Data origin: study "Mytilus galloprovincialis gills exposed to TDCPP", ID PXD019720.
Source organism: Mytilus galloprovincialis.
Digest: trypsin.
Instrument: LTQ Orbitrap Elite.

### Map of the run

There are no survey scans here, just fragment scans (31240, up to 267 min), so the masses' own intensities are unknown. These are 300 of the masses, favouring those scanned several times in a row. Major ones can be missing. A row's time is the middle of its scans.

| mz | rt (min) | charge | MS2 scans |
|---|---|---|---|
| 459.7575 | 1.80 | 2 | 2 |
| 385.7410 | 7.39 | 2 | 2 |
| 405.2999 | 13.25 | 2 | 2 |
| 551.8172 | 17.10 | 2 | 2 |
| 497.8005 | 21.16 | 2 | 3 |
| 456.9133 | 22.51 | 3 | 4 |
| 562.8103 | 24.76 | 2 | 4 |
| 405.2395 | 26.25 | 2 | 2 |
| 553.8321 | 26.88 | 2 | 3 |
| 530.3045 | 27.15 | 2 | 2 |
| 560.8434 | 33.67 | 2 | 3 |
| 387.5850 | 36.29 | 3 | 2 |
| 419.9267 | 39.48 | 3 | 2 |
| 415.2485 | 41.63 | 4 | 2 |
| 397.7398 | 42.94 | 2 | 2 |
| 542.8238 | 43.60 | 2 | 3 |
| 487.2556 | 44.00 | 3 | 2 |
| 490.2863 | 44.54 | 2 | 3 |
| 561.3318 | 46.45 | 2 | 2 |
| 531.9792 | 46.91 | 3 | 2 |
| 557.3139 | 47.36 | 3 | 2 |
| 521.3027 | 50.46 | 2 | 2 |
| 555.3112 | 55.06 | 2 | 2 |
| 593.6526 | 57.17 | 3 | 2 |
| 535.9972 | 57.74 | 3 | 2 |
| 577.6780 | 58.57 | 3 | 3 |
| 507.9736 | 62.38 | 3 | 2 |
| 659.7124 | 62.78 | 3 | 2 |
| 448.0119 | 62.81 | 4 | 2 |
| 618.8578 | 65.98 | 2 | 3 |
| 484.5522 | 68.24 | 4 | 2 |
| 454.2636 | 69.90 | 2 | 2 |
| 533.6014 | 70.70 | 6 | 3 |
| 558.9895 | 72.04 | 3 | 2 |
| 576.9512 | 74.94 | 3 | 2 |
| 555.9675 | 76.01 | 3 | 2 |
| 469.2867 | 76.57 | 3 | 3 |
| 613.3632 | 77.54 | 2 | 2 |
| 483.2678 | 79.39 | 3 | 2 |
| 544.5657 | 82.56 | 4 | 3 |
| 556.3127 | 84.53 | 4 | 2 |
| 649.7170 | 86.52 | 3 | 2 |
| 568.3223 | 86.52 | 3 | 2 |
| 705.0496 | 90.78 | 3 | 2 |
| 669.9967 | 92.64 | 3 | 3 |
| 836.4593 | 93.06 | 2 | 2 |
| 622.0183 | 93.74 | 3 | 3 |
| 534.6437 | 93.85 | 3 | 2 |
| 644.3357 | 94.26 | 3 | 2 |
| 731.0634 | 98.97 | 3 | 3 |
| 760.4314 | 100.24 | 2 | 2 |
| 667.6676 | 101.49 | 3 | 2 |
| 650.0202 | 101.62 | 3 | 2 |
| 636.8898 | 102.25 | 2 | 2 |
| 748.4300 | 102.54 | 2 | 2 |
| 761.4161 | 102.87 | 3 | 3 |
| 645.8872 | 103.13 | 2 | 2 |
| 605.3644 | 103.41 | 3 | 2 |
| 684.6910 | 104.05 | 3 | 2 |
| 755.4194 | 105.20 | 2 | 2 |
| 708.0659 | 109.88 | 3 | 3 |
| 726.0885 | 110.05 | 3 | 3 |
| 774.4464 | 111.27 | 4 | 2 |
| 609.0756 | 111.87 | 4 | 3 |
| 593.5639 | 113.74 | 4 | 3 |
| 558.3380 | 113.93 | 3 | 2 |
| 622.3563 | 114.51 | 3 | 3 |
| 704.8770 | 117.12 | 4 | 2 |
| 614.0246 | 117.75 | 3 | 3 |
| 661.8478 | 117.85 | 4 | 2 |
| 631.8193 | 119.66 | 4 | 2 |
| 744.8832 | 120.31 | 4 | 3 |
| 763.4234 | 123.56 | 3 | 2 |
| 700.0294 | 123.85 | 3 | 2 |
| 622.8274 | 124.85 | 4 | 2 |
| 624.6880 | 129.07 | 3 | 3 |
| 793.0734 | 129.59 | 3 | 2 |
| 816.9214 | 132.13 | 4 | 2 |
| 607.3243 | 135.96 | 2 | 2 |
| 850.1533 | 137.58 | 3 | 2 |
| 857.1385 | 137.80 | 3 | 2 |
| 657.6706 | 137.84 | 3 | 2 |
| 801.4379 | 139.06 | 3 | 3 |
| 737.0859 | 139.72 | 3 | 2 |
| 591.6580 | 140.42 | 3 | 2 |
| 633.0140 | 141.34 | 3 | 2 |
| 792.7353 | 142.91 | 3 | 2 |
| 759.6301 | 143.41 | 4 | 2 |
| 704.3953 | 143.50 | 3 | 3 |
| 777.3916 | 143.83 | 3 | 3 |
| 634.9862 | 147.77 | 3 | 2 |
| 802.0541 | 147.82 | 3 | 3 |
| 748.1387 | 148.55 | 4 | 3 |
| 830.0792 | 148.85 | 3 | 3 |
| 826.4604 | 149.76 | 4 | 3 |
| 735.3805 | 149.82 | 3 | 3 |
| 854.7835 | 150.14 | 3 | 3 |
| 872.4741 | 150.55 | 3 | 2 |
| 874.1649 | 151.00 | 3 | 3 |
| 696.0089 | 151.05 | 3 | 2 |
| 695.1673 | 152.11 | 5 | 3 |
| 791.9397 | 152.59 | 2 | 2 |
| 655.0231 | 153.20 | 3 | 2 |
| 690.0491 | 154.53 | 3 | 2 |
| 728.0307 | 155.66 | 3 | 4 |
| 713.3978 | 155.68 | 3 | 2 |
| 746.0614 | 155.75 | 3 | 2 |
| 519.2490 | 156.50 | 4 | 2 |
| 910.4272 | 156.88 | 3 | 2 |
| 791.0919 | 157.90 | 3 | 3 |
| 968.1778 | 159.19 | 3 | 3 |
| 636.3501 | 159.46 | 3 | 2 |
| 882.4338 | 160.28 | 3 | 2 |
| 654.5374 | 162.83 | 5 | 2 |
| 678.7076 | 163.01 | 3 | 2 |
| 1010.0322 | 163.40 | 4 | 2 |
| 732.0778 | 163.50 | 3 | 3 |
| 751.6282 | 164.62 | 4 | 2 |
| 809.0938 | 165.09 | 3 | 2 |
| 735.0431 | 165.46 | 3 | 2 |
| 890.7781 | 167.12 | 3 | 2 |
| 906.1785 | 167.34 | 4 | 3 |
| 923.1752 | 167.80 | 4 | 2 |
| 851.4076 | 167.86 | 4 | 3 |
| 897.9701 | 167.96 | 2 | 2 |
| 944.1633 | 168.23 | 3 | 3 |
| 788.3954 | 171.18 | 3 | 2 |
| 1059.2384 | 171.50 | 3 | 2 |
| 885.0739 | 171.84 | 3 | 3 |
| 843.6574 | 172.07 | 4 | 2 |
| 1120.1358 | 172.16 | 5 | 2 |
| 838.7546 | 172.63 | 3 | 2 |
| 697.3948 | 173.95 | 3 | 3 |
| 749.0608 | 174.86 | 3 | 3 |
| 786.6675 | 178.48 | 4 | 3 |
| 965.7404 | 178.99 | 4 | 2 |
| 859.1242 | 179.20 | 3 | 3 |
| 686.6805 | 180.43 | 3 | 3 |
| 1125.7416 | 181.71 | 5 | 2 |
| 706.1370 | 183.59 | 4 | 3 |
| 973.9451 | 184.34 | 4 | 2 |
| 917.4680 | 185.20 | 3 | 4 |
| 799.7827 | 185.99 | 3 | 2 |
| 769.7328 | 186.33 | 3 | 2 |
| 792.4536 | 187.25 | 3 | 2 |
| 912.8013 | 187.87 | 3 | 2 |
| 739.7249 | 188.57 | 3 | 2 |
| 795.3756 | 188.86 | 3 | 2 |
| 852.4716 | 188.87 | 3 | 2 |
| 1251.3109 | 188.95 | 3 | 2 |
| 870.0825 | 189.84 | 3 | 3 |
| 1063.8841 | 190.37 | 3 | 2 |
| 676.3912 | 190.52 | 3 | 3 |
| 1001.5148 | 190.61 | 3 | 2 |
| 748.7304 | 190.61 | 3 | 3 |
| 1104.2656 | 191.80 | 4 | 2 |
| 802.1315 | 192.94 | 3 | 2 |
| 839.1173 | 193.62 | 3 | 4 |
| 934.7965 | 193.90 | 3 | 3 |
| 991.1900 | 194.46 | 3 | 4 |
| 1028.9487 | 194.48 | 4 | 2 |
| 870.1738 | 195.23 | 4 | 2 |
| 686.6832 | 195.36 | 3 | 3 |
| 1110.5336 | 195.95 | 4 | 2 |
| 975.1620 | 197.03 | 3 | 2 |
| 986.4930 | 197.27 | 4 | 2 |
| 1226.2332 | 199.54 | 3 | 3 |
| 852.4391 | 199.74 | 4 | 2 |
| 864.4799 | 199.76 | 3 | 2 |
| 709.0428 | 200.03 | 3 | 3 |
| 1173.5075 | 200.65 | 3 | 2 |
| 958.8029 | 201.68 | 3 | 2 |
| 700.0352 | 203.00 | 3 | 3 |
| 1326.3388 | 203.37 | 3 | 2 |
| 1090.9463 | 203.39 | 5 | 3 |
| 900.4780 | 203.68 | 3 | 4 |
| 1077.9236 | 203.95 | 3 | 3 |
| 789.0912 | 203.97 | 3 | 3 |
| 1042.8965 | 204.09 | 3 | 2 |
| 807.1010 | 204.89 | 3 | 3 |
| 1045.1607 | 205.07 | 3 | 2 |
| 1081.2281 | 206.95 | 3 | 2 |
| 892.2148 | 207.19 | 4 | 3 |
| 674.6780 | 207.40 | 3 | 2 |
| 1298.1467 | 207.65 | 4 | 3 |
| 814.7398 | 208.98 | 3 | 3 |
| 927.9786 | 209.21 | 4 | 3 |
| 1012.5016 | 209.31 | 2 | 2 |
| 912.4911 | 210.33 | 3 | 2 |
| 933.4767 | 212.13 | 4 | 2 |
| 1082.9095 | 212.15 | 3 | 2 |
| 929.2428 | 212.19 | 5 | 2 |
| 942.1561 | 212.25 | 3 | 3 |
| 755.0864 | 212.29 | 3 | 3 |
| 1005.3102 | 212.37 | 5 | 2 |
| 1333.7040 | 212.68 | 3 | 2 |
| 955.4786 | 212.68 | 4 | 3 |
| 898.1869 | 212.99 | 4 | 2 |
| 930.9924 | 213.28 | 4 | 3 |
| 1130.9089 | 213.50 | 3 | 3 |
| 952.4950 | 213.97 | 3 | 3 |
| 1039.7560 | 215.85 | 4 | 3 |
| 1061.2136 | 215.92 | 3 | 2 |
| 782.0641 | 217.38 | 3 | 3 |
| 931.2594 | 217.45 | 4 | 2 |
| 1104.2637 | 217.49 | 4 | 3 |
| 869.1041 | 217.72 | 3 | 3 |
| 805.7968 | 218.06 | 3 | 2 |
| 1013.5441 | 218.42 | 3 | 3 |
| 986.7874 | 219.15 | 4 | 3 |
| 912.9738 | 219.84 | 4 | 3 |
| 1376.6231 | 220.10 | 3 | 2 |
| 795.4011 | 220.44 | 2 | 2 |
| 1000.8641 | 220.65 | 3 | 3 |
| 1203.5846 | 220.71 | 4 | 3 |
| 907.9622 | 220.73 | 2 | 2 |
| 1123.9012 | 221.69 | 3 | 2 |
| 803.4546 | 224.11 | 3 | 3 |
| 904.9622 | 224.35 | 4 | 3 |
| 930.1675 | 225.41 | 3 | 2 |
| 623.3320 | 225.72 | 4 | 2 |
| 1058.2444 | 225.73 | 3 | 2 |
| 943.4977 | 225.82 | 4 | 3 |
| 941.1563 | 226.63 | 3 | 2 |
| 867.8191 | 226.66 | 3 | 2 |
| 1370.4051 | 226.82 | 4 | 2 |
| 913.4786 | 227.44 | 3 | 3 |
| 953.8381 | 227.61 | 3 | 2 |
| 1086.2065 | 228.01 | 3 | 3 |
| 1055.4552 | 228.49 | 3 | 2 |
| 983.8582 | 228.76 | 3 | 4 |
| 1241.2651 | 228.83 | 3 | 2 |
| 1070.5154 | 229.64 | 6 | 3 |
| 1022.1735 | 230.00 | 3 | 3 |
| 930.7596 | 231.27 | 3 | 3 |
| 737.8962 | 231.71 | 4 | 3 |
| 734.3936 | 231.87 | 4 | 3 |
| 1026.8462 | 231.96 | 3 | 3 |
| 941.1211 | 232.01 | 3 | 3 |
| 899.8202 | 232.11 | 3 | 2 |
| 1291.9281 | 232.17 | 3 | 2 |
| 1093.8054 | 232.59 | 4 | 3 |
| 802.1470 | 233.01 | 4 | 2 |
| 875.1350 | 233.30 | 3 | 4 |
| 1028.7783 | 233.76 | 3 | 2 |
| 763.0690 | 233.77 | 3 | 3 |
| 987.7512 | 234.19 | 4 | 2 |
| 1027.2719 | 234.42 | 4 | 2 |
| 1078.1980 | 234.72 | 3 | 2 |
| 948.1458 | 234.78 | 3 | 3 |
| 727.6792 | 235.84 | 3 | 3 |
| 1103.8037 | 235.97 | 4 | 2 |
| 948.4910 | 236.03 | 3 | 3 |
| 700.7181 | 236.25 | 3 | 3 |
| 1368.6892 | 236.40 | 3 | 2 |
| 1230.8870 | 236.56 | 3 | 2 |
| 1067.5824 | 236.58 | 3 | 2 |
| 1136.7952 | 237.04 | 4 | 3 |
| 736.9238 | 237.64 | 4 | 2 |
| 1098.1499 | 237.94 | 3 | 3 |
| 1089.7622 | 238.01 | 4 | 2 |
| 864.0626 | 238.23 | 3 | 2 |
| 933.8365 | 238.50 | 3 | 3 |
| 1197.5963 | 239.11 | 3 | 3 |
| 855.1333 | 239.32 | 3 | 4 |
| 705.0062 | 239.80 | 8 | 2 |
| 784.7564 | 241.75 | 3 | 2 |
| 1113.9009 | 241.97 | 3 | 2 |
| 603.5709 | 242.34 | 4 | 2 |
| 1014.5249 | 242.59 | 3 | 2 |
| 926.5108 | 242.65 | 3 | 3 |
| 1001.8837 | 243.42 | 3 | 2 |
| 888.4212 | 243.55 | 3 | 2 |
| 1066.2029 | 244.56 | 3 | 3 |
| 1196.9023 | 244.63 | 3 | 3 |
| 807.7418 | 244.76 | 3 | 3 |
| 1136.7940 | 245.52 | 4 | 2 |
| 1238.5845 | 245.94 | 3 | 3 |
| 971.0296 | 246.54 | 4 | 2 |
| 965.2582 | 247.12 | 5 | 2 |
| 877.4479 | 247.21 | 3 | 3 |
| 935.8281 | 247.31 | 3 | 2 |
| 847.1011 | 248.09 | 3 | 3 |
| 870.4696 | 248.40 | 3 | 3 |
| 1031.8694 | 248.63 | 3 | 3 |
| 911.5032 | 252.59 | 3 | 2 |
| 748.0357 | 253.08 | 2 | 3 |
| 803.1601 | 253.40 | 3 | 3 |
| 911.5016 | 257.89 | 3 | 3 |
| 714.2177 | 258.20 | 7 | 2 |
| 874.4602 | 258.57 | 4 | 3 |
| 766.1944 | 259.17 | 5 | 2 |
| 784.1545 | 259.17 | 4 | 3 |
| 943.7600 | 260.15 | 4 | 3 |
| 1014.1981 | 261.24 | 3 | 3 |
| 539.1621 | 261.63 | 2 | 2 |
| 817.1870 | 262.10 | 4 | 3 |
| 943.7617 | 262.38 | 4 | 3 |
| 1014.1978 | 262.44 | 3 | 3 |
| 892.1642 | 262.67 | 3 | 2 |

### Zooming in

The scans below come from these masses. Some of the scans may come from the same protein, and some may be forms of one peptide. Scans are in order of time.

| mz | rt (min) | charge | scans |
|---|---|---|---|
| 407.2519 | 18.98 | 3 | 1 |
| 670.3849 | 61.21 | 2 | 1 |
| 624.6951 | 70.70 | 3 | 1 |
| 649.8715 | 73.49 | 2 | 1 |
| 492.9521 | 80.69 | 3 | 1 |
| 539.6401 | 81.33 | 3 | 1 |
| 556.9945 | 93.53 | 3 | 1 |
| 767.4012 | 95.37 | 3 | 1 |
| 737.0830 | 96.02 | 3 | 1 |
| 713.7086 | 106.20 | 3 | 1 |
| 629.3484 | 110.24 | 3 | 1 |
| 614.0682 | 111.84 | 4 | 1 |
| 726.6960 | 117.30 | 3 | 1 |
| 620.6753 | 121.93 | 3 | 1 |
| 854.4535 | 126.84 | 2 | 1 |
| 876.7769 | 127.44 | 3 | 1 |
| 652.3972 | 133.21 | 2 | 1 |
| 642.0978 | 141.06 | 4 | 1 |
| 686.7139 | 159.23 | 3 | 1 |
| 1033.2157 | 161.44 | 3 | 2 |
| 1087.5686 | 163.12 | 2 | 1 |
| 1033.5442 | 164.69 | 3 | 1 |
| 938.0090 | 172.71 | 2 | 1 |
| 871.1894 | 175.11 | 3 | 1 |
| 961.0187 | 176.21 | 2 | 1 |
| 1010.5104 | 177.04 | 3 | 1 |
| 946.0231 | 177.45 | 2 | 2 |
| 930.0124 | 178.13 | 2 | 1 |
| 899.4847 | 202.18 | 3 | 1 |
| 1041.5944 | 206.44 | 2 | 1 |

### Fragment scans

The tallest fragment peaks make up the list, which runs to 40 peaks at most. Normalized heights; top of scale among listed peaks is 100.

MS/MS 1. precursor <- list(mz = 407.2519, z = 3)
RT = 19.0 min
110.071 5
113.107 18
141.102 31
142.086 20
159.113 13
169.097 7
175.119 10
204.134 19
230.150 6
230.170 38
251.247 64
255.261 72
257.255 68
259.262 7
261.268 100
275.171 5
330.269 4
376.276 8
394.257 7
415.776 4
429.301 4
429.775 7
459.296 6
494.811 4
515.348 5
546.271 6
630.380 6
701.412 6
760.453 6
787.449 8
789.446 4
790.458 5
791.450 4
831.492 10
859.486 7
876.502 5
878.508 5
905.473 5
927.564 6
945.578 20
Matched peaks: nothing assigned
Candidate: unknown

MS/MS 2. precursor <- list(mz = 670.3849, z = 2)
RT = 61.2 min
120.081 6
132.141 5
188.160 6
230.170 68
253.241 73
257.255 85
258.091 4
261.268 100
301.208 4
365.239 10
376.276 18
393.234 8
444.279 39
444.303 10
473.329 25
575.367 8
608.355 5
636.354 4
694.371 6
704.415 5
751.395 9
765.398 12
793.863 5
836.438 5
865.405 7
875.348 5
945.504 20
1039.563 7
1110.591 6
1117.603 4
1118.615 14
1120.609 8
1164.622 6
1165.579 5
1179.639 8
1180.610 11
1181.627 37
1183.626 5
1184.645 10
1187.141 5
Matched peaks: intact tag at 230.17, b1 at 301.21, y1 at 376.28, y3 at 575.37, b4 at 636.35, y4 at 704.42, b5 at 765.40, b6 at 836.44, y7 at 1039.56
Candidate: (+229.16)-ATYAEAQK(+229.16) (90%)
Source protein: Mannose receptor, C type (MGAL_10B077508, A0A8B6DT42)

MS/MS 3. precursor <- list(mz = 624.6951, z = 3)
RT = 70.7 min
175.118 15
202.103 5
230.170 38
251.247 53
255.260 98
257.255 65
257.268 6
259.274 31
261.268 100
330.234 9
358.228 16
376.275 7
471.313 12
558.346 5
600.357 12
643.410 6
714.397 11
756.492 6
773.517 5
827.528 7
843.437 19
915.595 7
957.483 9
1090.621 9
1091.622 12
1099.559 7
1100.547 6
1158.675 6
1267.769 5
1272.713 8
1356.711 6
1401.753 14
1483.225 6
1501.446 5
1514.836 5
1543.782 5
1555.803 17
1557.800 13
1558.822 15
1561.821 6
Matched peaks: y1 at 175.12, intact tag at 230.17, a1 at 330.23, b1 at 358.23, b2 at 471.31, b3 at 600.36, y3-17 at 643.41, b4 at 714.40, y4-17 at 756.49, y4 at 773.52, y5-17 at 827.53, b5 at 843.44, y6 at 915.60, b6 at 957.48, b8 at 1099.56, y8 at 1158.68, y9 at 1272.71, y10 at 1401.75, y11 at 1514.84
Candidate: (+229.16)-QLENENAALQK(+229.16)R (99%)
Source protein: Paramyosin (O96064)

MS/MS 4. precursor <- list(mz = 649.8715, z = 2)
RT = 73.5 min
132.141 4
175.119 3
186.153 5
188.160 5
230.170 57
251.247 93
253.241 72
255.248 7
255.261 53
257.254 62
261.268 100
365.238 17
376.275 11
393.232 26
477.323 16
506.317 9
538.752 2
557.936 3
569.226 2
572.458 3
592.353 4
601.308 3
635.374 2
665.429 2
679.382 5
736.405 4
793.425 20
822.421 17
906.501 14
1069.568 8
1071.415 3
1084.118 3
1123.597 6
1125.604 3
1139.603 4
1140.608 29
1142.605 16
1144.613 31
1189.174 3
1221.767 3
Matched peaks: intact tag at 230.17, a1 at 365.24, y1 at 376.28, b1 at 393.23, y2 at 477.32, b2 at 506.32, y3 at 592.35, y4 at 679.38, y5 at 736.41, y6 at 793.43, b6 at 822.42, y7 at 906.50
Candidate: (+229.16)-YIGGSDTK(+229.16) (99%)
Source protein: Mannose receptor, C type (MGAL_10B077508, A0A8B6DT42)

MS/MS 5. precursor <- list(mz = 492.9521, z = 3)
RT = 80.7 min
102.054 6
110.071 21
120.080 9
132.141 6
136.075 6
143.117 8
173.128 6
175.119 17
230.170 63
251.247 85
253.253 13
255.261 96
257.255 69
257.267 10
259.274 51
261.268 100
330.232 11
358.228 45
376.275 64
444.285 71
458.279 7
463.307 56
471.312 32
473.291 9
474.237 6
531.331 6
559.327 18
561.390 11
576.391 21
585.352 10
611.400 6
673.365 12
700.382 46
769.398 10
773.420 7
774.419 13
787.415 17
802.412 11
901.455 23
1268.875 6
Matched peaks: intact tag at 230.17, a1 at 330.23, b1 at 358.23, y1 at 376.28, y2 at 463.31, b2 at 471.31, y3 at 576.39, b3 at 585.35, b4 at 700.38, b5-18 at 769.40, b5 at 787.42, b6 at 901.46
Candidate: (+229.16)-QLNDSNLSK(+229.16) (99%)
Source protein: Paramyosin (O96064)

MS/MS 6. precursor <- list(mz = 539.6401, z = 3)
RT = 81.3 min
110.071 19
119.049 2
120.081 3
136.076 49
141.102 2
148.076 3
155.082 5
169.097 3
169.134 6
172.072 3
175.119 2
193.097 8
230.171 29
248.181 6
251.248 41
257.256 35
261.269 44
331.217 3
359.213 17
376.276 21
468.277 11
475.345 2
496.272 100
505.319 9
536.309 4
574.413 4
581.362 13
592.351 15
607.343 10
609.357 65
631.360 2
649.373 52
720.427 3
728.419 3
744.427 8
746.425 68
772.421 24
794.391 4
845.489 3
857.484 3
Matched peaks: imm. H at 110.07, imm. Y at 136.08, int(PG) at 155.08, intact tag at 230.17, a1 at 331.22, b1 at 359.21, y1 at 376.28, a2 at 468.28, b2 at 496.27, y2 at 505.32, a3 at 581.36, y3 at 592.35, b3 at 609.36, y4-18 at 631.36, y4 at 649.37, y5-18 at 728.42, a4 at 744.43, y5 at 746.43, b4 at 772.42, y6 at 845.49
Candidate: (+229.16)-EHLYVPGSEK(+229.16) (99%)
Source protein: CD109 antigen (MGAL_10B009140, A0A8B6GYA0)

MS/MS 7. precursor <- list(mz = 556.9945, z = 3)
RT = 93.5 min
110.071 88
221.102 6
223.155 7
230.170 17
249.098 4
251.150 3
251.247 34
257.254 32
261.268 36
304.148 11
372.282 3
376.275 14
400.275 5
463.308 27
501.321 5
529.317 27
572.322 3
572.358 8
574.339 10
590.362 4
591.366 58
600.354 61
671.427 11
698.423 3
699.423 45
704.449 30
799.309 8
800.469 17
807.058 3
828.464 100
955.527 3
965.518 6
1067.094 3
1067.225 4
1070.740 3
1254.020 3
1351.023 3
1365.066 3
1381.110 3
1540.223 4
Matched peaks: imm. H at 110.07, y2-18^2+ at 223.16, intact tag at 230.17, int(HI) at 251.15, a2 at 372.28, y1 at 376.28, b2 at 400.28, y2 at 463.31, a3 at 501.32, b3 at 529.32, a4 at 572.36, y3-17 at 574.34, y3 at 591.37, b4 at 600.35, a5 at 671.43, b5 at 699.42, y4 at 704.45, a6 at 800.47, b6 at 828.46, b7 at 965.52
Candidate: (+229.16)-GLEAVEHIQSK(+229.16) (99%)
Source protein: P-type Ca(2+) transporter (MGAL_10B007397, A0A8B6GRE3)

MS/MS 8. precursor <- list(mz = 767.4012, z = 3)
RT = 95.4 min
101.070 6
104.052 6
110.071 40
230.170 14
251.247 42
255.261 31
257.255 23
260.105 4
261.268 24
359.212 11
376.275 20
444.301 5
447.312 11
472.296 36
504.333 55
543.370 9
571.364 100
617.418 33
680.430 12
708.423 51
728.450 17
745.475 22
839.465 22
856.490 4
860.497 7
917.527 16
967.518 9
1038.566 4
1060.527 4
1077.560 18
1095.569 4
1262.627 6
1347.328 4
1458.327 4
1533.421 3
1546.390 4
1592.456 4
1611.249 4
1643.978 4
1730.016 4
Matched peaks: imm. Q at 101.07, imm. M at 104.05, imm. H at 110.07, intact tag at 230.17, int(MQ) at 260.11, b1 at 359.21, y1 at 376.28, a2 at 444.30, y2 at 447.31, b2 at 472.30, y3 at 504.33, a3 at 543.37, b3 at 571.36, y4 at 617.42, a4 at 680.43, b4 at 708.42, y5-17 at 728.45, y5 at 745.48, b5 at 839.47, y6 at 860.50, y7 at 917.53, b6 at 967.52, b7 at 1038.57, y8-17 at 1060.53, y8 at 1077.56, y10 at 1262.63
Candidate: (+229.16)-EIVHMQAGQC(+57.02)GN(+0.98)QIGAK(+229.16) (99%)
Source protein: Tubulin beta chain (MGAL_10B061204, A0A8B6FTF9)

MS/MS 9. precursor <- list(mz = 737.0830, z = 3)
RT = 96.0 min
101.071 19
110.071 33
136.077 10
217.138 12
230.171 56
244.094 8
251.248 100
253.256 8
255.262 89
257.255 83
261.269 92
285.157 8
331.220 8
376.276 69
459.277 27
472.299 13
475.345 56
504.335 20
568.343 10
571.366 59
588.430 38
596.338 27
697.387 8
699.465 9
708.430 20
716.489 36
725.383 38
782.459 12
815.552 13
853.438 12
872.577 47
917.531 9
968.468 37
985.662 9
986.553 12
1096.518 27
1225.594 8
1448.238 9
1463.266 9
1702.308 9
Matched peaks: imm. Q at 101.07, imm. H at 110.07, intact tag at 230.17, int(QD) at 244.09, int(GVQ) at 285.16, b1 at 331.22, y1 at 376.28, b2 at 459.28, y2 at 475.35, a3 at 568.34, y3 at 588.43, b3 at 596.34, a4 at 697.39, y4-17 at 699.47, y4 at 716.49, b4 at 725.38, y5 at 815.55, b5 at 853.44, y6 at 872.58, b6 at 968.47, y7 at 985.66, b7 at 1096.52
Candidate: (+229.16)-TQHEQDQQLGVQLVK(+229.16) (99%)
Source protein: Tudor domain-containing protein 1/4/6/7 (MGAL_10B019695, A0A8B6FKG4)

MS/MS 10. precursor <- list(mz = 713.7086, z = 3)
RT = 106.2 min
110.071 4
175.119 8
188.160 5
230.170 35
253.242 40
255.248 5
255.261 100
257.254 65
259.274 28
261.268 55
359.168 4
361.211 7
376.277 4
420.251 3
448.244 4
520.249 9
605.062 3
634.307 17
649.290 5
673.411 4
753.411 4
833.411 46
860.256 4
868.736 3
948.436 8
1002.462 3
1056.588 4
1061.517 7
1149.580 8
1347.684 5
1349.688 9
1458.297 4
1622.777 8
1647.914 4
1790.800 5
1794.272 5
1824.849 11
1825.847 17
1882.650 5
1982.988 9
Matched peaks: y1 at 175.12, intact tag at 230.17, y3-17 at 359.17, b1 at 361.21, a2 at 420.25, b2 at 448.24, y5 at 520.25, b4 at 634.31, y6 at 649.29, int(DSK(+229.16)I) at 673.41, y12^2+ at 753.41, y8 at 833.41, y9 at 948.44, y10 at 1061.52
Candidate: (+229.16)-MSADSK(+229.16)IDALEGSNSR (99%)
Source protein: Paramyosin (O96064)

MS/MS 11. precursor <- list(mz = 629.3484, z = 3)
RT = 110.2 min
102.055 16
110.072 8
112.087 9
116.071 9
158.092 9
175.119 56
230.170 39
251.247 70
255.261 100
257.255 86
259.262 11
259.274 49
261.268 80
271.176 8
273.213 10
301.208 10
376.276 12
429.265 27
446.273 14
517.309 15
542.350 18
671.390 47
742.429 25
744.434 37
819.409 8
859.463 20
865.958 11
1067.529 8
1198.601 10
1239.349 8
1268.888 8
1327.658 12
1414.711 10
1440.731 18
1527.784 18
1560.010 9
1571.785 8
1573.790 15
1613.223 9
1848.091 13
Matched peaks: imm. E at 102.06, imm. R-17 at 112.09, y1-17 at 158.09, y1 at 175.12, intact tag at 230.17, y2-17 at 271.18, a1 at 273.21, b1 at 301.21, b2 at 429.27, y4 at 446.27, y5 at 517.31, b3 at 542.35, b4 at 671.39, b5 at 742.43, y7 at 744.43, y8 at 859.46, y12-17 at 1327.66, y13-17 at 1440.73, b12 at 1527.78
Candidate: (+229.16)-AQLEAERDNLASALR (99%)
Source protein: Paramyosin (O96064)

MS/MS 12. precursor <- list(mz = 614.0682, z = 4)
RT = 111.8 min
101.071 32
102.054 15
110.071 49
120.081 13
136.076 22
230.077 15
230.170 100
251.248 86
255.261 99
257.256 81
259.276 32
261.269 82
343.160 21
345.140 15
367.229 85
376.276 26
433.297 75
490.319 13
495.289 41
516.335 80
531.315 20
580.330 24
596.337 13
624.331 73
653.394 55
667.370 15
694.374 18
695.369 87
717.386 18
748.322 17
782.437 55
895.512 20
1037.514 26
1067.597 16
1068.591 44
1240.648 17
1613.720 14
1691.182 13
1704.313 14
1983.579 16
Matched peaks: imm. Q at 101.07, imm. E at 102.05, imm. H at 110.07, intact tag at 230.17, int(LND) at 343.16, int(TDQ) at 345.14, b1 at 367.23, y1 at 376.28, y2 at 433.30, b2 at 495.29, y3-64 at 516.34, y3 at 580.33, a3 at 596.34, b3 at 624.33, y4-64 at 653.39, a4 at 667.37, b4 at 695.37, y4 at 717.39, y5-64 at 782.44, b7 at 1037.51
Candidate: (+229.16)-HQEALNDLTDQLEHM(+15.99)GK(+229.16) (99%)
Source protein: Paramyosin (O96064)

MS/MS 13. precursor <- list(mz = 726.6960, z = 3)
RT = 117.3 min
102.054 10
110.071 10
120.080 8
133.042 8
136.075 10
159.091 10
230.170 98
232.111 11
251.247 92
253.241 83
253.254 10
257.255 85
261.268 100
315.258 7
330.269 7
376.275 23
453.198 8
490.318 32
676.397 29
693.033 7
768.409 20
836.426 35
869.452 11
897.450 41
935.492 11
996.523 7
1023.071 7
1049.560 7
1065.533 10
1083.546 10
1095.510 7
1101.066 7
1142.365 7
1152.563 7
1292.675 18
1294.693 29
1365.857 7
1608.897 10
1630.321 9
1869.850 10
Matched peaks: imm. E at 102.05, imm. C(cam) at 133.04, imm. W at 159.09, intact tag at 230.17, y1 at 376.28, int(PPEE) at 453.20, y2 at 490.32, y3 at 676.40, b5 at 768.41, y4 at 836.43, a6 at 869.45, b6 at 897.45, y5 at 935.49, b7 at 996.52, b8-18 at 1065.53, b8 at 1083.55
Candidate: (+229.16)-SQPPEEVSC(+57.02)VC(+57.02)WNK(+229.16) (99%)
Source protein: Protein transport protein Sec31A (MGAL_10B003759, A0A8B6DRZ8)

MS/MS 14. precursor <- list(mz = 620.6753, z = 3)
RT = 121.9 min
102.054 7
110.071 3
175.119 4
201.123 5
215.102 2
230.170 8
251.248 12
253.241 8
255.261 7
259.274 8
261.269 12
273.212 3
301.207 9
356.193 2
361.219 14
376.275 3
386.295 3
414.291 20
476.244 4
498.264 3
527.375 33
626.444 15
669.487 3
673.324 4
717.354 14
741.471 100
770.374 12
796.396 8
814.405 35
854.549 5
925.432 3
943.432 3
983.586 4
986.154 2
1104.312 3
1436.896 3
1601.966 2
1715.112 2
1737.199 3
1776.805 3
Matched peaks: imm. E at 102.05, y1 at 175.12, intact tag at 230.17, a1 at 273.21, b1 at 301.21, y3 at 361.22, a2 at 386.30, b2 at 414.29, y4 at 476.24, b3 at 527.38
Candidate: (+229.16)-AILLDLEPGTMDSVR via the M+1 peak (60%)
Source protein: a variant or close relative of Tubulin beta chain (MGAL_10B061204, A0A8B6FTF9), if the peptide is right

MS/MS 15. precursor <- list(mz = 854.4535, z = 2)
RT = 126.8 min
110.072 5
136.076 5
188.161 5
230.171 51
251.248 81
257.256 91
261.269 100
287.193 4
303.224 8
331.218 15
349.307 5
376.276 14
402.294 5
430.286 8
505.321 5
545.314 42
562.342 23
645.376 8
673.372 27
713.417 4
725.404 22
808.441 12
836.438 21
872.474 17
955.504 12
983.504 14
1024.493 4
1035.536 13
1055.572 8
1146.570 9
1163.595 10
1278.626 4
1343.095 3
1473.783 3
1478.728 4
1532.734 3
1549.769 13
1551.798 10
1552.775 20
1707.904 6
Matched peaks: imm. Y at 136.08, intact tag at 230.17, a1 at 303.22, b1 at 331.22, y1 at 376.28, a2 at 402.29, b2 at 430.29, y2 at 505.32, b3 at 545.31, y3 at 562.34, a4 at 645.38, b4 at 673.37, y4 at 725.40, a5 at 808.44, b5 at 836.44, y5 at 872.47, a6 at 955.50, b6 at 983.50, y6 at 1035.54, b7 at 1146.57, y7 at 1163.60, y8 at 1278.63, precursor at 1707.90
Candidate: (+229.16)-TVDQYFYGEK(+229.16) (99%)
Source protein: Glycoside hydrolase family 38 N-terminal domain-containing protein (MGAL_10B065153, A0A8B6F9M4)

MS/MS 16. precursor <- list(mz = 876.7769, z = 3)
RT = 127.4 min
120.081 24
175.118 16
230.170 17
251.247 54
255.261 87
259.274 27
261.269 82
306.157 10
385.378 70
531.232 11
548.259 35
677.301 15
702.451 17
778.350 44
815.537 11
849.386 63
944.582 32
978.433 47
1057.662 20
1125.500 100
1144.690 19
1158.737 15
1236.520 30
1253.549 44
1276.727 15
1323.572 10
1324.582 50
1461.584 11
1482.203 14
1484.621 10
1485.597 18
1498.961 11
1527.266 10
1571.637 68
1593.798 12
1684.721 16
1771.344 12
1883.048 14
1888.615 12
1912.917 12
Matched peaks: imm. F at 120.08, y1 at 175.12, intact tag at 230.17, y2 at 306.16, y4-17 at 531.23, y4 at 548.26, y5 at 677.30, b2 at 702.45, y6 at 778.35, b3 at 815.54, y7 at 849.39, b4 at 944.58, y8 at 978.43, b5 at 1057.66, y9 at 1125.50, b6 at 1144.69, y10-17 at 1236.52, y10 at 1253.55, y11 at 1324.58, y12 at 1484.62, y13 at 1571.64, y14 at 1684.72
Candidate: (+229.16)-K(+229.16)DLELSC(+57.02)AQFEATEQNMR (99%)
Source protein: Paramyosin (O96064)

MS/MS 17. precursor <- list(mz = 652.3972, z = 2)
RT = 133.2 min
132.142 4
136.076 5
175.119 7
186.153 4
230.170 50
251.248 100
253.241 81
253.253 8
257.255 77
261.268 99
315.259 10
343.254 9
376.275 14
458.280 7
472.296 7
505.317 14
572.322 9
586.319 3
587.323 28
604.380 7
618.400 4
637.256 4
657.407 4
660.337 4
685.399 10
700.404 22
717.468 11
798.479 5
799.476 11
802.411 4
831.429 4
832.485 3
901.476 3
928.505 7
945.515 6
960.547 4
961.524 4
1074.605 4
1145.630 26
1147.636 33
Matched peaks: intact tag at 230.17, a1 at 315.26, b1 at 343.25, y1 at 376.28, b2 at 472.30, y2 at 505.32, b3 at 587.32, y3 at 604.38, b4 at 700.40, y4 at 717.47, b5 at 799.48, y5 at 832.49, b6 at 928.51, y6 at 961.52
Candidate: (+229.16)-LEDLVEK(+229.16) (98%)
Source protein: Protein transport protein Sec31A (MGAL_10B003759, A0A8B6DRZ8)

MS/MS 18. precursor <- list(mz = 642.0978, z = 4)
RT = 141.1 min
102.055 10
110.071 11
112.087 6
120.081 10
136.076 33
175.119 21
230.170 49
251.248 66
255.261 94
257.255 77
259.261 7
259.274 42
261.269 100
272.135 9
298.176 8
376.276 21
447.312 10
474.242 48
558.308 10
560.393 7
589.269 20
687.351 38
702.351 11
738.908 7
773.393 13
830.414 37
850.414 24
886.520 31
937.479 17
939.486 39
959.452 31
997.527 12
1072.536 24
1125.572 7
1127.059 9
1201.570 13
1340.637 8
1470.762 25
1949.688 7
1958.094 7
Matched peaks: imm. E at 102.06, imm. R-17 at 112.09, imm. Y at 136.08, y1 at 175.12, intact tag at 230.17, y2-17 at 272.14, y4 at 474.24, y5 at 589.27, y6 at 702.35, b8-17^2+ at 738.91, y7 at 773.39, y8 at 830.41, y9 at 959.45, y10 at 1072.54, y11 at 1201.57, y13 at 1470.76
Candidate: (+229.16)-K(+229.16)YETDIRELEGALDNANR (99%)
Source protein: Paramyosin (O96064)

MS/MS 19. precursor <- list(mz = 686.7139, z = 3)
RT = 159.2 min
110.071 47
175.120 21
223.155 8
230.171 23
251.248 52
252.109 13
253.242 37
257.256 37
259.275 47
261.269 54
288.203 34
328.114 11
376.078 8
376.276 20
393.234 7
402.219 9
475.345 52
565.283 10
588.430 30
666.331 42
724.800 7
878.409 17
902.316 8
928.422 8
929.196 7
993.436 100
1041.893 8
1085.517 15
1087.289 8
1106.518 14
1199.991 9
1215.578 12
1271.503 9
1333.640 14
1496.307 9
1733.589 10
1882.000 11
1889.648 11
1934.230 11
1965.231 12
Matched peaks: imm. H at 110.07, intact tag at 230.17, int(NH) at 252.11, int(PDD) at 328.11, y1 at 376.28, b2 at 402.22, y2 at 475.35, b3 at 565.28, y3 at 588.43, b4 at 666.33, b6 at 878.41, b7 at 993.44, b8 at 1106.52, b10 at 1333.64
Candidate: (+229.16)-GDYTPDDILNHIVK(+229.16) (99%)
Source protein: Cholesterol 24-hydroxylase (MGAL_10B074565, A0A8B6F7M3)

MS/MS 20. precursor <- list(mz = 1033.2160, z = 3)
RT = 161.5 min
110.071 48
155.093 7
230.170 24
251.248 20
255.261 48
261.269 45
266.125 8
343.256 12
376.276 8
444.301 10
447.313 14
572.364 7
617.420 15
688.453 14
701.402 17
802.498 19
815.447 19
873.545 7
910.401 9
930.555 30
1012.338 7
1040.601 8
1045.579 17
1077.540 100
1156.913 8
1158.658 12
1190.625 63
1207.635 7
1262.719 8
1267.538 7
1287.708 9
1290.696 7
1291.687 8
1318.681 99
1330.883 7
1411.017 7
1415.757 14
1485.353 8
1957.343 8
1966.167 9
Matched peaks: imm. H at 110.07, intact tag at 230.17, int(QH) at 266.13, b1 at 343.26, y1 at 376.28, b2 at 444.30, y2 at 447.31, b3 at 572.36, y4 at 617.42, y5 at 688.45, b4 at 701.40, y6 at 802.50, b5 at 815.45, y7 at 873.55, y8 at 930.56, y9 at 1045.58, b7 at 1077.54, y10 at 1158.66, b8 at 1190.63, y11 at 1287.71, a9 at 1290.70, b9 at 1318.68, y12 at 1415.76
Candidate: (+229.16)-LTQENFDLQHQVQELDGANAGLAK(+229.16) (99%)
Source protein: Paramyosin (O96064)

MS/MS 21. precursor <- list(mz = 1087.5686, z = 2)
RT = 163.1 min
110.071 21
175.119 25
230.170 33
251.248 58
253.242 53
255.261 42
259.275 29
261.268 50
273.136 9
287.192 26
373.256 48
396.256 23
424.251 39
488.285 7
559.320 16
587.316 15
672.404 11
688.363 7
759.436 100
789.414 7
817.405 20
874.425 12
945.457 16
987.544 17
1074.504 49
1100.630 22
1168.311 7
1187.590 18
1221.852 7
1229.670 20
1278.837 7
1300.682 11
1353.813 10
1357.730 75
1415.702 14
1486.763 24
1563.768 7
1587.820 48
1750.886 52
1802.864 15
Matched peaks: imm. H at 110.07, y1 at 175.12, intact tag at 230.17, b1 at 287.19, y3 at 373.26, a2 at 396.26, b2 at 424.25, y4 at 488.29, a3 at 559.32, b3 at 587.32, y6 at 672.40, b4 at 688.36, y7 at 759.44, a5 at 789.41, b5 at 817.41, b6 at 874.43, b7 at 945.46, y9 at 987.54, b8 at 1074.50, y10 at 1100.63, b9 at 1187.59, y11 at 1229.67, b10 at 1300.68, y13 at 1357.73, b11 at 1415.70, y14 at 1486.76, y15 at 1587.82, y16 at 1750.89
Candidate: (+229.16)-GHYTEGAELIDSALDVVR (99%)
Source protein: a variant or close relative of Tubulin beta chain (MGAL_10B061204, A0A8B6FTF9)

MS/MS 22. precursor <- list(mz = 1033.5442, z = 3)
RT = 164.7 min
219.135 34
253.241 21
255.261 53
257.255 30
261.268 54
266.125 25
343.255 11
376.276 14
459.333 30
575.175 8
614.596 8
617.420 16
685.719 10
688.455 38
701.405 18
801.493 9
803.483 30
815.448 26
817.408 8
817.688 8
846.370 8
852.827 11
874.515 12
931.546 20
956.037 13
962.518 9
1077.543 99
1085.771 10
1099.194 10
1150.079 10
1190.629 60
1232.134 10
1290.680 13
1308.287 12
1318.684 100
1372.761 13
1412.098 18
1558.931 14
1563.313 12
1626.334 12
Relative to scan 20, this peptide measures about 0.98 Da heavier. Recurring here: scan 20's b4, b5, b7, b8, b9, y1, y4 and y5. Shifted by that mass: that scan's y6 to 803.48, y7 to 874.52, y8 to 931.55.
Matched peaks: int(QH) at 266.13, b1 at 343.26, y1 at 376.28, y4 at 617.42, y5 at 688.46, b4 at 701.41, y6 at 803.48, b5 at 815.45, y7 at 874.52, y8 at 931.55, b6 at 962.52, b7 at 1077.54, b8 at 1190.63, b9 at 1318.68
Candidate: (+229.16)-LTQENFDLQHQVQELDGAN(+0.98)AGLAK(+229.16) (99%)
Source protein: Paramyosin (O96064)

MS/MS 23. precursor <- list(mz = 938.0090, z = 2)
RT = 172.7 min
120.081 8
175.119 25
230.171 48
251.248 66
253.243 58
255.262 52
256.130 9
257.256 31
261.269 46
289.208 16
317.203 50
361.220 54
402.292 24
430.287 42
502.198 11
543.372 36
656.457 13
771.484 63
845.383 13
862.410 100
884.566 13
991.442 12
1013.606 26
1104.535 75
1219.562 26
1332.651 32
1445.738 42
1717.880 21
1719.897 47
Matched peaks: y1 at 175.12, intact tag at 230.17, int(PGT) at 256.13, a1 at 289.21, b1 at 317.20, y3 at 361.22, a2 at 402.29, b2 at 430.29, int(PGTMD) at 502.20, b3 at 543.37, b4 at 656.46, b5 at 771.48, y8-17 at 845.38, y8 at 862.41, b6 at 884.57, b7 at 1013.61, y10 at 1104.54, y11 at 1219.56, y12 at 1332.65, y13 at 1445.74
Candidate: (+229.16)-SILIDLEPGTMDSVR (99%)
Source protein: a variant or close relative of Tubulin beta chain (MGAL_10B061204, A0A8B6FTF9)

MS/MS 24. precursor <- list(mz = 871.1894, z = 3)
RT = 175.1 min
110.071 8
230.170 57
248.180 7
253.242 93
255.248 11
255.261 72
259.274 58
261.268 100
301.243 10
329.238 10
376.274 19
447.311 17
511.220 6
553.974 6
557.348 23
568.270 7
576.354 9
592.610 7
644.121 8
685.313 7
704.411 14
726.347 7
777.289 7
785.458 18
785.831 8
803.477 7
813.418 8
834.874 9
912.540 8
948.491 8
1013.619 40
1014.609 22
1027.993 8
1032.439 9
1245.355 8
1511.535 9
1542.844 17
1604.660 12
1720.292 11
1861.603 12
Matched peaks: intact tag at 230.17, a1 at 301.24, b1 at 329.24, y1 at 376.27, y2 at 447.31, b3 at 557.35, y3 at 576.35, y4 at 704.41, b5 at 785.46, y5 at 803.48, y7 at 1013.62
Candidate: (+229.16)-VIDVELK(+229.16)DVEPLVQEAK(+229.16) (99%)
Source protein: Cytoplasmic dynein 2 heavy chain 1 (MGAL_10B034164, A0A8B6GUP3)

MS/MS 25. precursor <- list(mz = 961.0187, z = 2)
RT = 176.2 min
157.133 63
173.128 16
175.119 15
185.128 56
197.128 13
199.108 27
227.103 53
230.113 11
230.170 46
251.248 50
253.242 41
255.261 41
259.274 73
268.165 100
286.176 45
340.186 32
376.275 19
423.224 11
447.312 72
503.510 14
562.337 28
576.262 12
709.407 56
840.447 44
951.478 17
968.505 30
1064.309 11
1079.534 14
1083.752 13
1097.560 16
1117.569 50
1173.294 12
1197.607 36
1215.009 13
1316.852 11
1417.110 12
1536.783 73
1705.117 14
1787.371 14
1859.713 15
Matched peaks: a2 at 157.13, b2 at 185.13, int(VP) at 197.13, int(PE-28) at 199.11, int(PE) at 227.10, int(TQ) at 230.11, intact tag at 230.17, b3-18 at 268.17, b3 at 286.18, int(PEL) at 340.19, y1 at 376.28, y2 at 447.31, y3 at 562.34, y4 at 709.41, y5 at 840.45, y6-17 at 951.48, y6 at 968.51, y7-17 at 1079.53, y8 at 1197.61, y11 at 1536.78
Candidate: ALTVPELTQQMFDAK(+229.16) (99%)
Source protein: Tubulin beta chain (MGAL_10B061204, A0A8B6FTF9)

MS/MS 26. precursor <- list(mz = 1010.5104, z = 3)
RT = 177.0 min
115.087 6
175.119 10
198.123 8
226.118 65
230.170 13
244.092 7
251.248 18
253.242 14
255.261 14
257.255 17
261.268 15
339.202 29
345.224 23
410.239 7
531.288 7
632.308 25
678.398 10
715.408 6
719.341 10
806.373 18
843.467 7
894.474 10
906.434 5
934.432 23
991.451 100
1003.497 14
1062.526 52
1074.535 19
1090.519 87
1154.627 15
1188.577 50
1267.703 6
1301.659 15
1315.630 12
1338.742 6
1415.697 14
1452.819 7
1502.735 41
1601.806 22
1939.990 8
Matched peaks: y1 at 175.12, int(PQ-28) at 198.12, int(PQ) at 226.12, intact tag at 230.17, int(PQI) at 339.20, y3 at 345.22, y5 at 531.29, b4 at 632.31, y7 at 715.41, b5 at 719.34, b6 at 806.37, y8 at 843.47, a7 at 906.43, b7 at 934.43, b8 at 991.45, y9 at 1003.50, a9 at 1062.53, y10 at 1074.54, b9 at 1090.52, y11 at 1188.58, y12 at 1301.66, b11 at 1315.63, y13 at 1415.70, y14 at 1502.74, y15 at 1601.81, y18 at 1939.99
Candidate: (+229.16)-EGTDSSQGVPQIVSNINAC(+57.02)QAIADAVR (99%)
Source protein: T-complex protein 1 subunit eta (MGAL_10B032682, A0A8B6BET1)

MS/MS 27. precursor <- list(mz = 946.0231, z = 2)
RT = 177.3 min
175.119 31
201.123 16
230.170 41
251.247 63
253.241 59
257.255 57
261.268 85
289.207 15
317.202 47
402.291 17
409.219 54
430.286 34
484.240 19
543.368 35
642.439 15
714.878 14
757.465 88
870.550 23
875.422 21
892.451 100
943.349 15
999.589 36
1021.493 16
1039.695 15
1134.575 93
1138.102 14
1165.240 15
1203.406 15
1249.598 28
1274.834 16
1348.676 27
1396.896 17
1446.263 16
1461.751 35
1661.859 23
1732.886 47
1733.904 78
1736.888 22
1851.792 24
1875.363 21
Matched peaks: y1 at 175.12, intact tag at 230.17, a1 at 289.21, b1 at 317.20, a2 at 402.29, y3 at 409.22, b2 at 430.29, int(PGTLD) at 484.24, b3 at 543.37, b4 at 642.44, b5 at 757.47, b6 at 870.55, y8-17 at 875.42, y8 at 892.45, b7 at 999.59, y9 at 1021.49, y10 at 1134.58, y11 at 1249.60, y12 at 1348.68, y13 at 1461.75
Candidate: (+229.16)-SILVDLEPGTLDYAR (99%)
Source protein: a variant or close relative of Tubulin beta chain (MGAL_10B061204, A0A8B6FTF9)

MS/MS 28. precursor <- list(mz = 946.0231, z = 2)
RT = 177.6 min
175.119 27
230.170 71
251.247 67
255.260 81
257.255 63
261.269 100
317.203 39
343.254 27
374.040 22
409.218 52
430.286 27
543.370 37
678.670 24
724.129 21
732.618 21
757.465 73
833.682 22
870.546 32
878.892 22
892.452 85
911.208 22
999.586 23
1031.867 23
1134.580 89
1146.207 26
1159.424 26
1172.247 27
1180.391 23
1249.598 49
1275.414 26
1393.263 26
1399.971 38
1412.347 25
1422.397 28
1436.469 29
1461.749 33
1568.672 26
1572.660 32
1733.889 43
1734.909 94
Same precursor as scan 27 and at about the same time. Recurring here: that scan's b6, b7, y1, y3, y8, y10, y11 and y13.
Matched peaks: y1 at 175.12, intact tag at 230.17, b1 at 317.20, y3 at 409.22, b2 at 430.29, b3 at 543.37, b5 at 757.47, b6 at 870.55, y8 at 892.45, b7 at 999.59, y10 at 1134.58, y11 at 1249.60, y13 at 1461.75
Candidate: (+229.16)-SILVDLEPGTLDYAR (99%)
Source protein: a variant or close relative of Tubulin beta chain (MGAL_10B061204, A0A8B6FTF9)

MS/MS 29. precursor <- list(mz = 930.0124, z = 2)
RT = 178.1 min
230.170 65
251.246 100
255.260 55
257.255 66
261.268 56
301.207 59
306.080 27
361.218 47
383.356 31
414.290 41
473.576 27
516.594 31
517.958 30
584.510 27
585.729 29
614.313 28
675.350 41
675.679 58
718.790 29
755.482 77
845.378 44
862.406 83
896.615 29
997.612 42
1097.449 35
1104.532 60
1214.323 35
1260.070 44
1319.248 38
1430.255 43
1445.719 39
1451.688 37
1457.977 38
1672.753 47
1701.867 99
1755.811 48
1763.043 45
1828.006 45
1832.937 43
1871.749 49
Matched peaks: intact tag at 230.17, b1 at 301.21, y3 at 361.22, b2 at 414.29, b5 at 755.48, y8-17 at 845.38, y8 at 862.41, b7 at 997.61, y10 at 1104.53, y13 at 1445.72
Candidate: (+229.16)-AILLDLEPGTMDSVR (90%)
Source protein: a variant or close relative of Tubulin beta chain (MGAL_10B061204, A0A8B6FTF9)

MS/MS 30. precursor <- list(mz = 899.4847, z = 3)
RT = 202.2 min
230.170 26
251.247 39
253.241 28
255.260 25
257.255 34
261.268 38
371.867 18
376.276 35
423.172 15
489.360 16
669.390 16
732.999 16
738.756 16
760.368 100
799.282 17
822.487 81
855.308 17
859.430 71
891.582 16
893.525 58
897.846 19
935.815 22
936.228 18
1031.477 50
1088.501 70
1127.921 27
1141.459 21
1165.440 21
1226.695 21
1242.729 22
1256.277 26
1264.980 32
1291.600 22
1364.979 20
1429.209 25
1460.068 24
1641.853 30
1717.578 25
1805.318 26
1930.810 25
Matched peaks: intact tag at 230.17, y1 at 376.28, y2 at 489.36, b5 at 760.37, y5 at 822.49, b6 at 859.43, y6 at 893.53, b8 at 1031.48, b9 at 1088.50
Candidate: (+229.16)-SQDAEVGDGTTSVTLLAGEFLK(+229.16) (90%)
Source protein: T-complex protein 1 subunit eta (MGAL_10B032682, A0A8B6BET1)

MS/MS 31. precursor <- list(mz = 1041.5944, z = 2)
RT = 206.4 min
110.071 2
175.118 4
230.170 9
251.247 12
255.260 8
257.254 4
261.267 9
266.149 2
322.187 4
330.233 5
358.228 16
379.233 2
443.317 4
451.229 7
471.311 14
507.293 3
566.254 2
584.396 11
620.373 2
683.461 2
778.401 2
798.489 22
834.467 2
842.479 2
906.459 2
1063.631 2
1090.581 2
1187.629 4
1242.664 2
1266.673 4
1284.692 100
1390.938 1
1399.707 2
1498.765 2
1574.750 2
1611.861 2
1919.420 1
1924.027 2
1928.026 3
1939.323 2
Matched peaks: y1 at 175.12, intact tag at 230.17, int(PPA) at 266.15, y2 at 322.19, a1 at 330.23, b1 at 358.23, int(PPAI) at 379.23, a2 at 443.32, y3 at 451.23, b2 at 471.31, int(PPAIQ) at 507.29, b3 at 584.40, b4 at 683.46, y6 at 778.40, b5 at 798.49, y7 at 906.46, b8 at 1063.63, y9 at 1090.58, y10 at 1187.63, y11-18 at 1266.67, y11 at 1284.69, y12 at 1399.71, y14 at 1611.86
Candidate: (+229.16)-QLIVDPPAIQVVEEFR (99%)
Source protein: Arachidonate 5-lipoxygenase (MGAL_10B010677, A0A8B6DXU4)

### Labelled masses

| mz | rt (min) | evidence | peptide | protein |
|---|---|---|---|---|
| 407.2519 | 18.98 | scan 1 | unknown | - |
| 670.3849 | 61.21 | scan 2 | (+229.16)-ATYAEAQK(+229.16) | Mannose receptor, C type (A0A8B6DT42) |
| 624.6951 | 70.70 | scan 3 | (+229.16)-QLENENAALQK(+229.16)R | Paramyosin (O96064) |
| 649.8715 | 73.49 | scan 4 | (+229.16)-YIGGSDTK(+229.16) | Mannose receptor, C type (A0A8B6DT42) |
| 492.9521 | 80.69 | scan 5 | (+229.16)-QLNDSNLSK(+229.16) | Paramyosin (O96064) |
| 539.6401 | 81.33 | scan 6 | (+229.16)-EHLYVPGSEK(+229.16) | CD109 antigen (A0A8B6GYA0) |
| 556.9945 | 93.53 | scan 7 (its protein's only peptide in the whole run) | (+229.16)-GLEAVEHIQSK(+229.16) | P-type Ca(2+) transporter (A0A8B6GRE3) (rests on one peptide) |
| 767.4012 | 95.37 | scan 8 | (+229.16)-EIVHMQAGQC(+57.02)GN(+0.98)QIGAK(+229.16) | Tubulin beta chain (A0A8B6FTF9) |
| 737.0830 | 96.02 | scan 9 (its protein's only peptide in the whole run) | (+229.16)-TQHEQDQQLGVQLVK(+229.16) | Tudor domain-containing protein 1/4/6/7 (A0A8B6FKG4) (rests on one peptide) |
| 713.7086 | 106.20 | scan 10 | (+229.16)-MSADSK(+229.16)IDALEGSNSR | Paramyosin (O96064) |
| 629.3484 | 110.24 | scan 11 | (+229.16)-AQLEAERDNLASALR | Paramyosin (O96064) |
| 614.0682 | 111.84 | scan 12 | (+229.16)-HQEALNDLTDQLEHM(+15.99)GK(+229.16) | Paramyosin (O96064) |
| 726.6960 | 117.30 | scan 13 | (+229.16)-SQPPEEVSC(+57.02)VC(+57.02)WNK(+229.16) | Protein transport protein Sec31A (A0A8B6DRZ8) |
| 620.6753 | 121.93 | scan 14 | (+229.16)-AILLDLEPGTMDSVR via the M+1 peak (uncertain) | a variant or close relative of Tubulin beta chain (A0A8B6FTF9), if the peptide is right |
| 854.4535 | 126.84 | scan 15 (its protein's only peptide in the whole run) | (+229.16)-TVDQYFYGEK(+229.16) | Glycoside hydrolase family 38 N-terminal domain-containing protein (A0A8B6F9M4) (rests on one peptide) |
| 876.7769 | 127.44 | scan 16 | (+229.16)-K(+229.16)DLELSC(+57.02)AQFEATEQNMR | Paramyosin (O96064) |
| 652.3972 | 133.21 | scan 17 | (+229.16)-LEDLVEK(+229.16) | Protein transport protein Sec31A (A0A8B6DRZ8) |
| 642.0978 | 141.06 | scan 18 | (+229.16)-K(+229.16)YETDIRELEGALDNANR | Paramyosin (O96064) |
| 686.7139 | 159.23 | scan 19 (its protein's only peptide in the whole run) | (+229.16)-GDYTPDDILNHIVK(+229.16) | Cholesterol 24-hydroxylase (A0A8B6F7M3) (rests on one peptide) |
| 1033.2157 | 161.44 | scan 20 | (+229.16)-LTQENFDLQHQVQELDGANAGLAK(+229.16) | Paramyosin (O96064) |
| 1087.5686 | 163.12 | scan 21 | (+229.16)-GHYTEGAELIDSALDVVR | a variant or close relative of Tubulin beta chain (A0A8B6FTF9) |
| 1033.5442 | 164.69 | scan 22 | (+229.16)-LTQENFDLQHQVQELDGAN(+0.98)AGLAK(+229.16) | Paramyosin (O96064) |
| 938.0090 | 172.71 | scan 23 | (+229.16)-SILIDLEPGTMDSVR | a variant or close relative of Tubulin beta chain (A0A8B6FTF9) |
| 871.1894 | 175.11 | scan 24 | (+229.16)-VIDVELK(+229.16)DVEPLVQEAK(+229.16) | Cytoplasmic dynein 2 heavy chain 1 (A0A8B6GUP3) |
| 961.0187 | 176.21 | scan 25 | ALTVPELTQQMFDAK(+229.16) | Tubulin beta chain (A0A8B6FTF9) |
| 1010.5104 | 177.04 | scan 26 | (+229.16)-EGTDSSQGVPQIVSNINAC(+57.02)QAIADAVR | T-complex protein 1 subunit eta (A0A8B6BET1) |
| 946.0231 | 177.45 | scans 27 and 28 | (+229.16)-SILVDLEPGTLDYAR | a variant or close relative of Tubulin beta chain (A0A8B6FTF9) |
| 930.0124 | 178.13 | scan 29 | (+229.16)-AILLDLEPGTMDSVR | a variant or close relative of Tubulin beta chain (A0A8B6FTF9) |
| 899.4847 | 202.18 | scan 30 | (+229.16)-SQDAEVGDGTTSVTLLAGEFLK(+229.16) | T-complex protein 1 subunit eta (A0A8B6BET1) |
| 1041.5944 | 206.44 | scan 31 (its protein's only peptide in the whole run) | (+229.16)-QLIVDPPAIQVVEEFR | Arachidonate 5-lipoxygenase (A0A8B6DXU4) (rests on one peptide) |

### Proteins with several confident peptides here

- Scans 2 and 4: 2 peptides of Mannose receptor, C type (MGAL_10B077508, A0A8B6DT42). These scans cover residues 175-182 and 217-224 of its 383 residues.
- Scans 3, 5, 10, 11, 12, 16, 18, 20 and 22: 8 peptides of Paramyosin (O96064). These scans cover residues 101-118, 121-137, 168-183, 194-202, 205-228, 373-384, 456-470 and 543-560 of its 864 residues.
- Scans 8, 21, 23, 25, 27, 28 and 29: 6 peptides of Tubulin beta chain (MGAL_10B061204, A0A8B6FTF9) or of its close relatives. Scan 14 may belong here too.
- Scans 13 and 17: 2 peptides of Protein transport protein Sec31A (MGAL_10B003759, A0A8B6DRZ8). These scans cover residues 162-175 and 729-735 of its 1243 residues.
- Scans 26 and 30: 2 peptides of T-complex protein 1 subunit eta (MGAL_10B032682, A0A8B6BET1). These scans cover residues 17-43 and 91-112 of its 549 residues.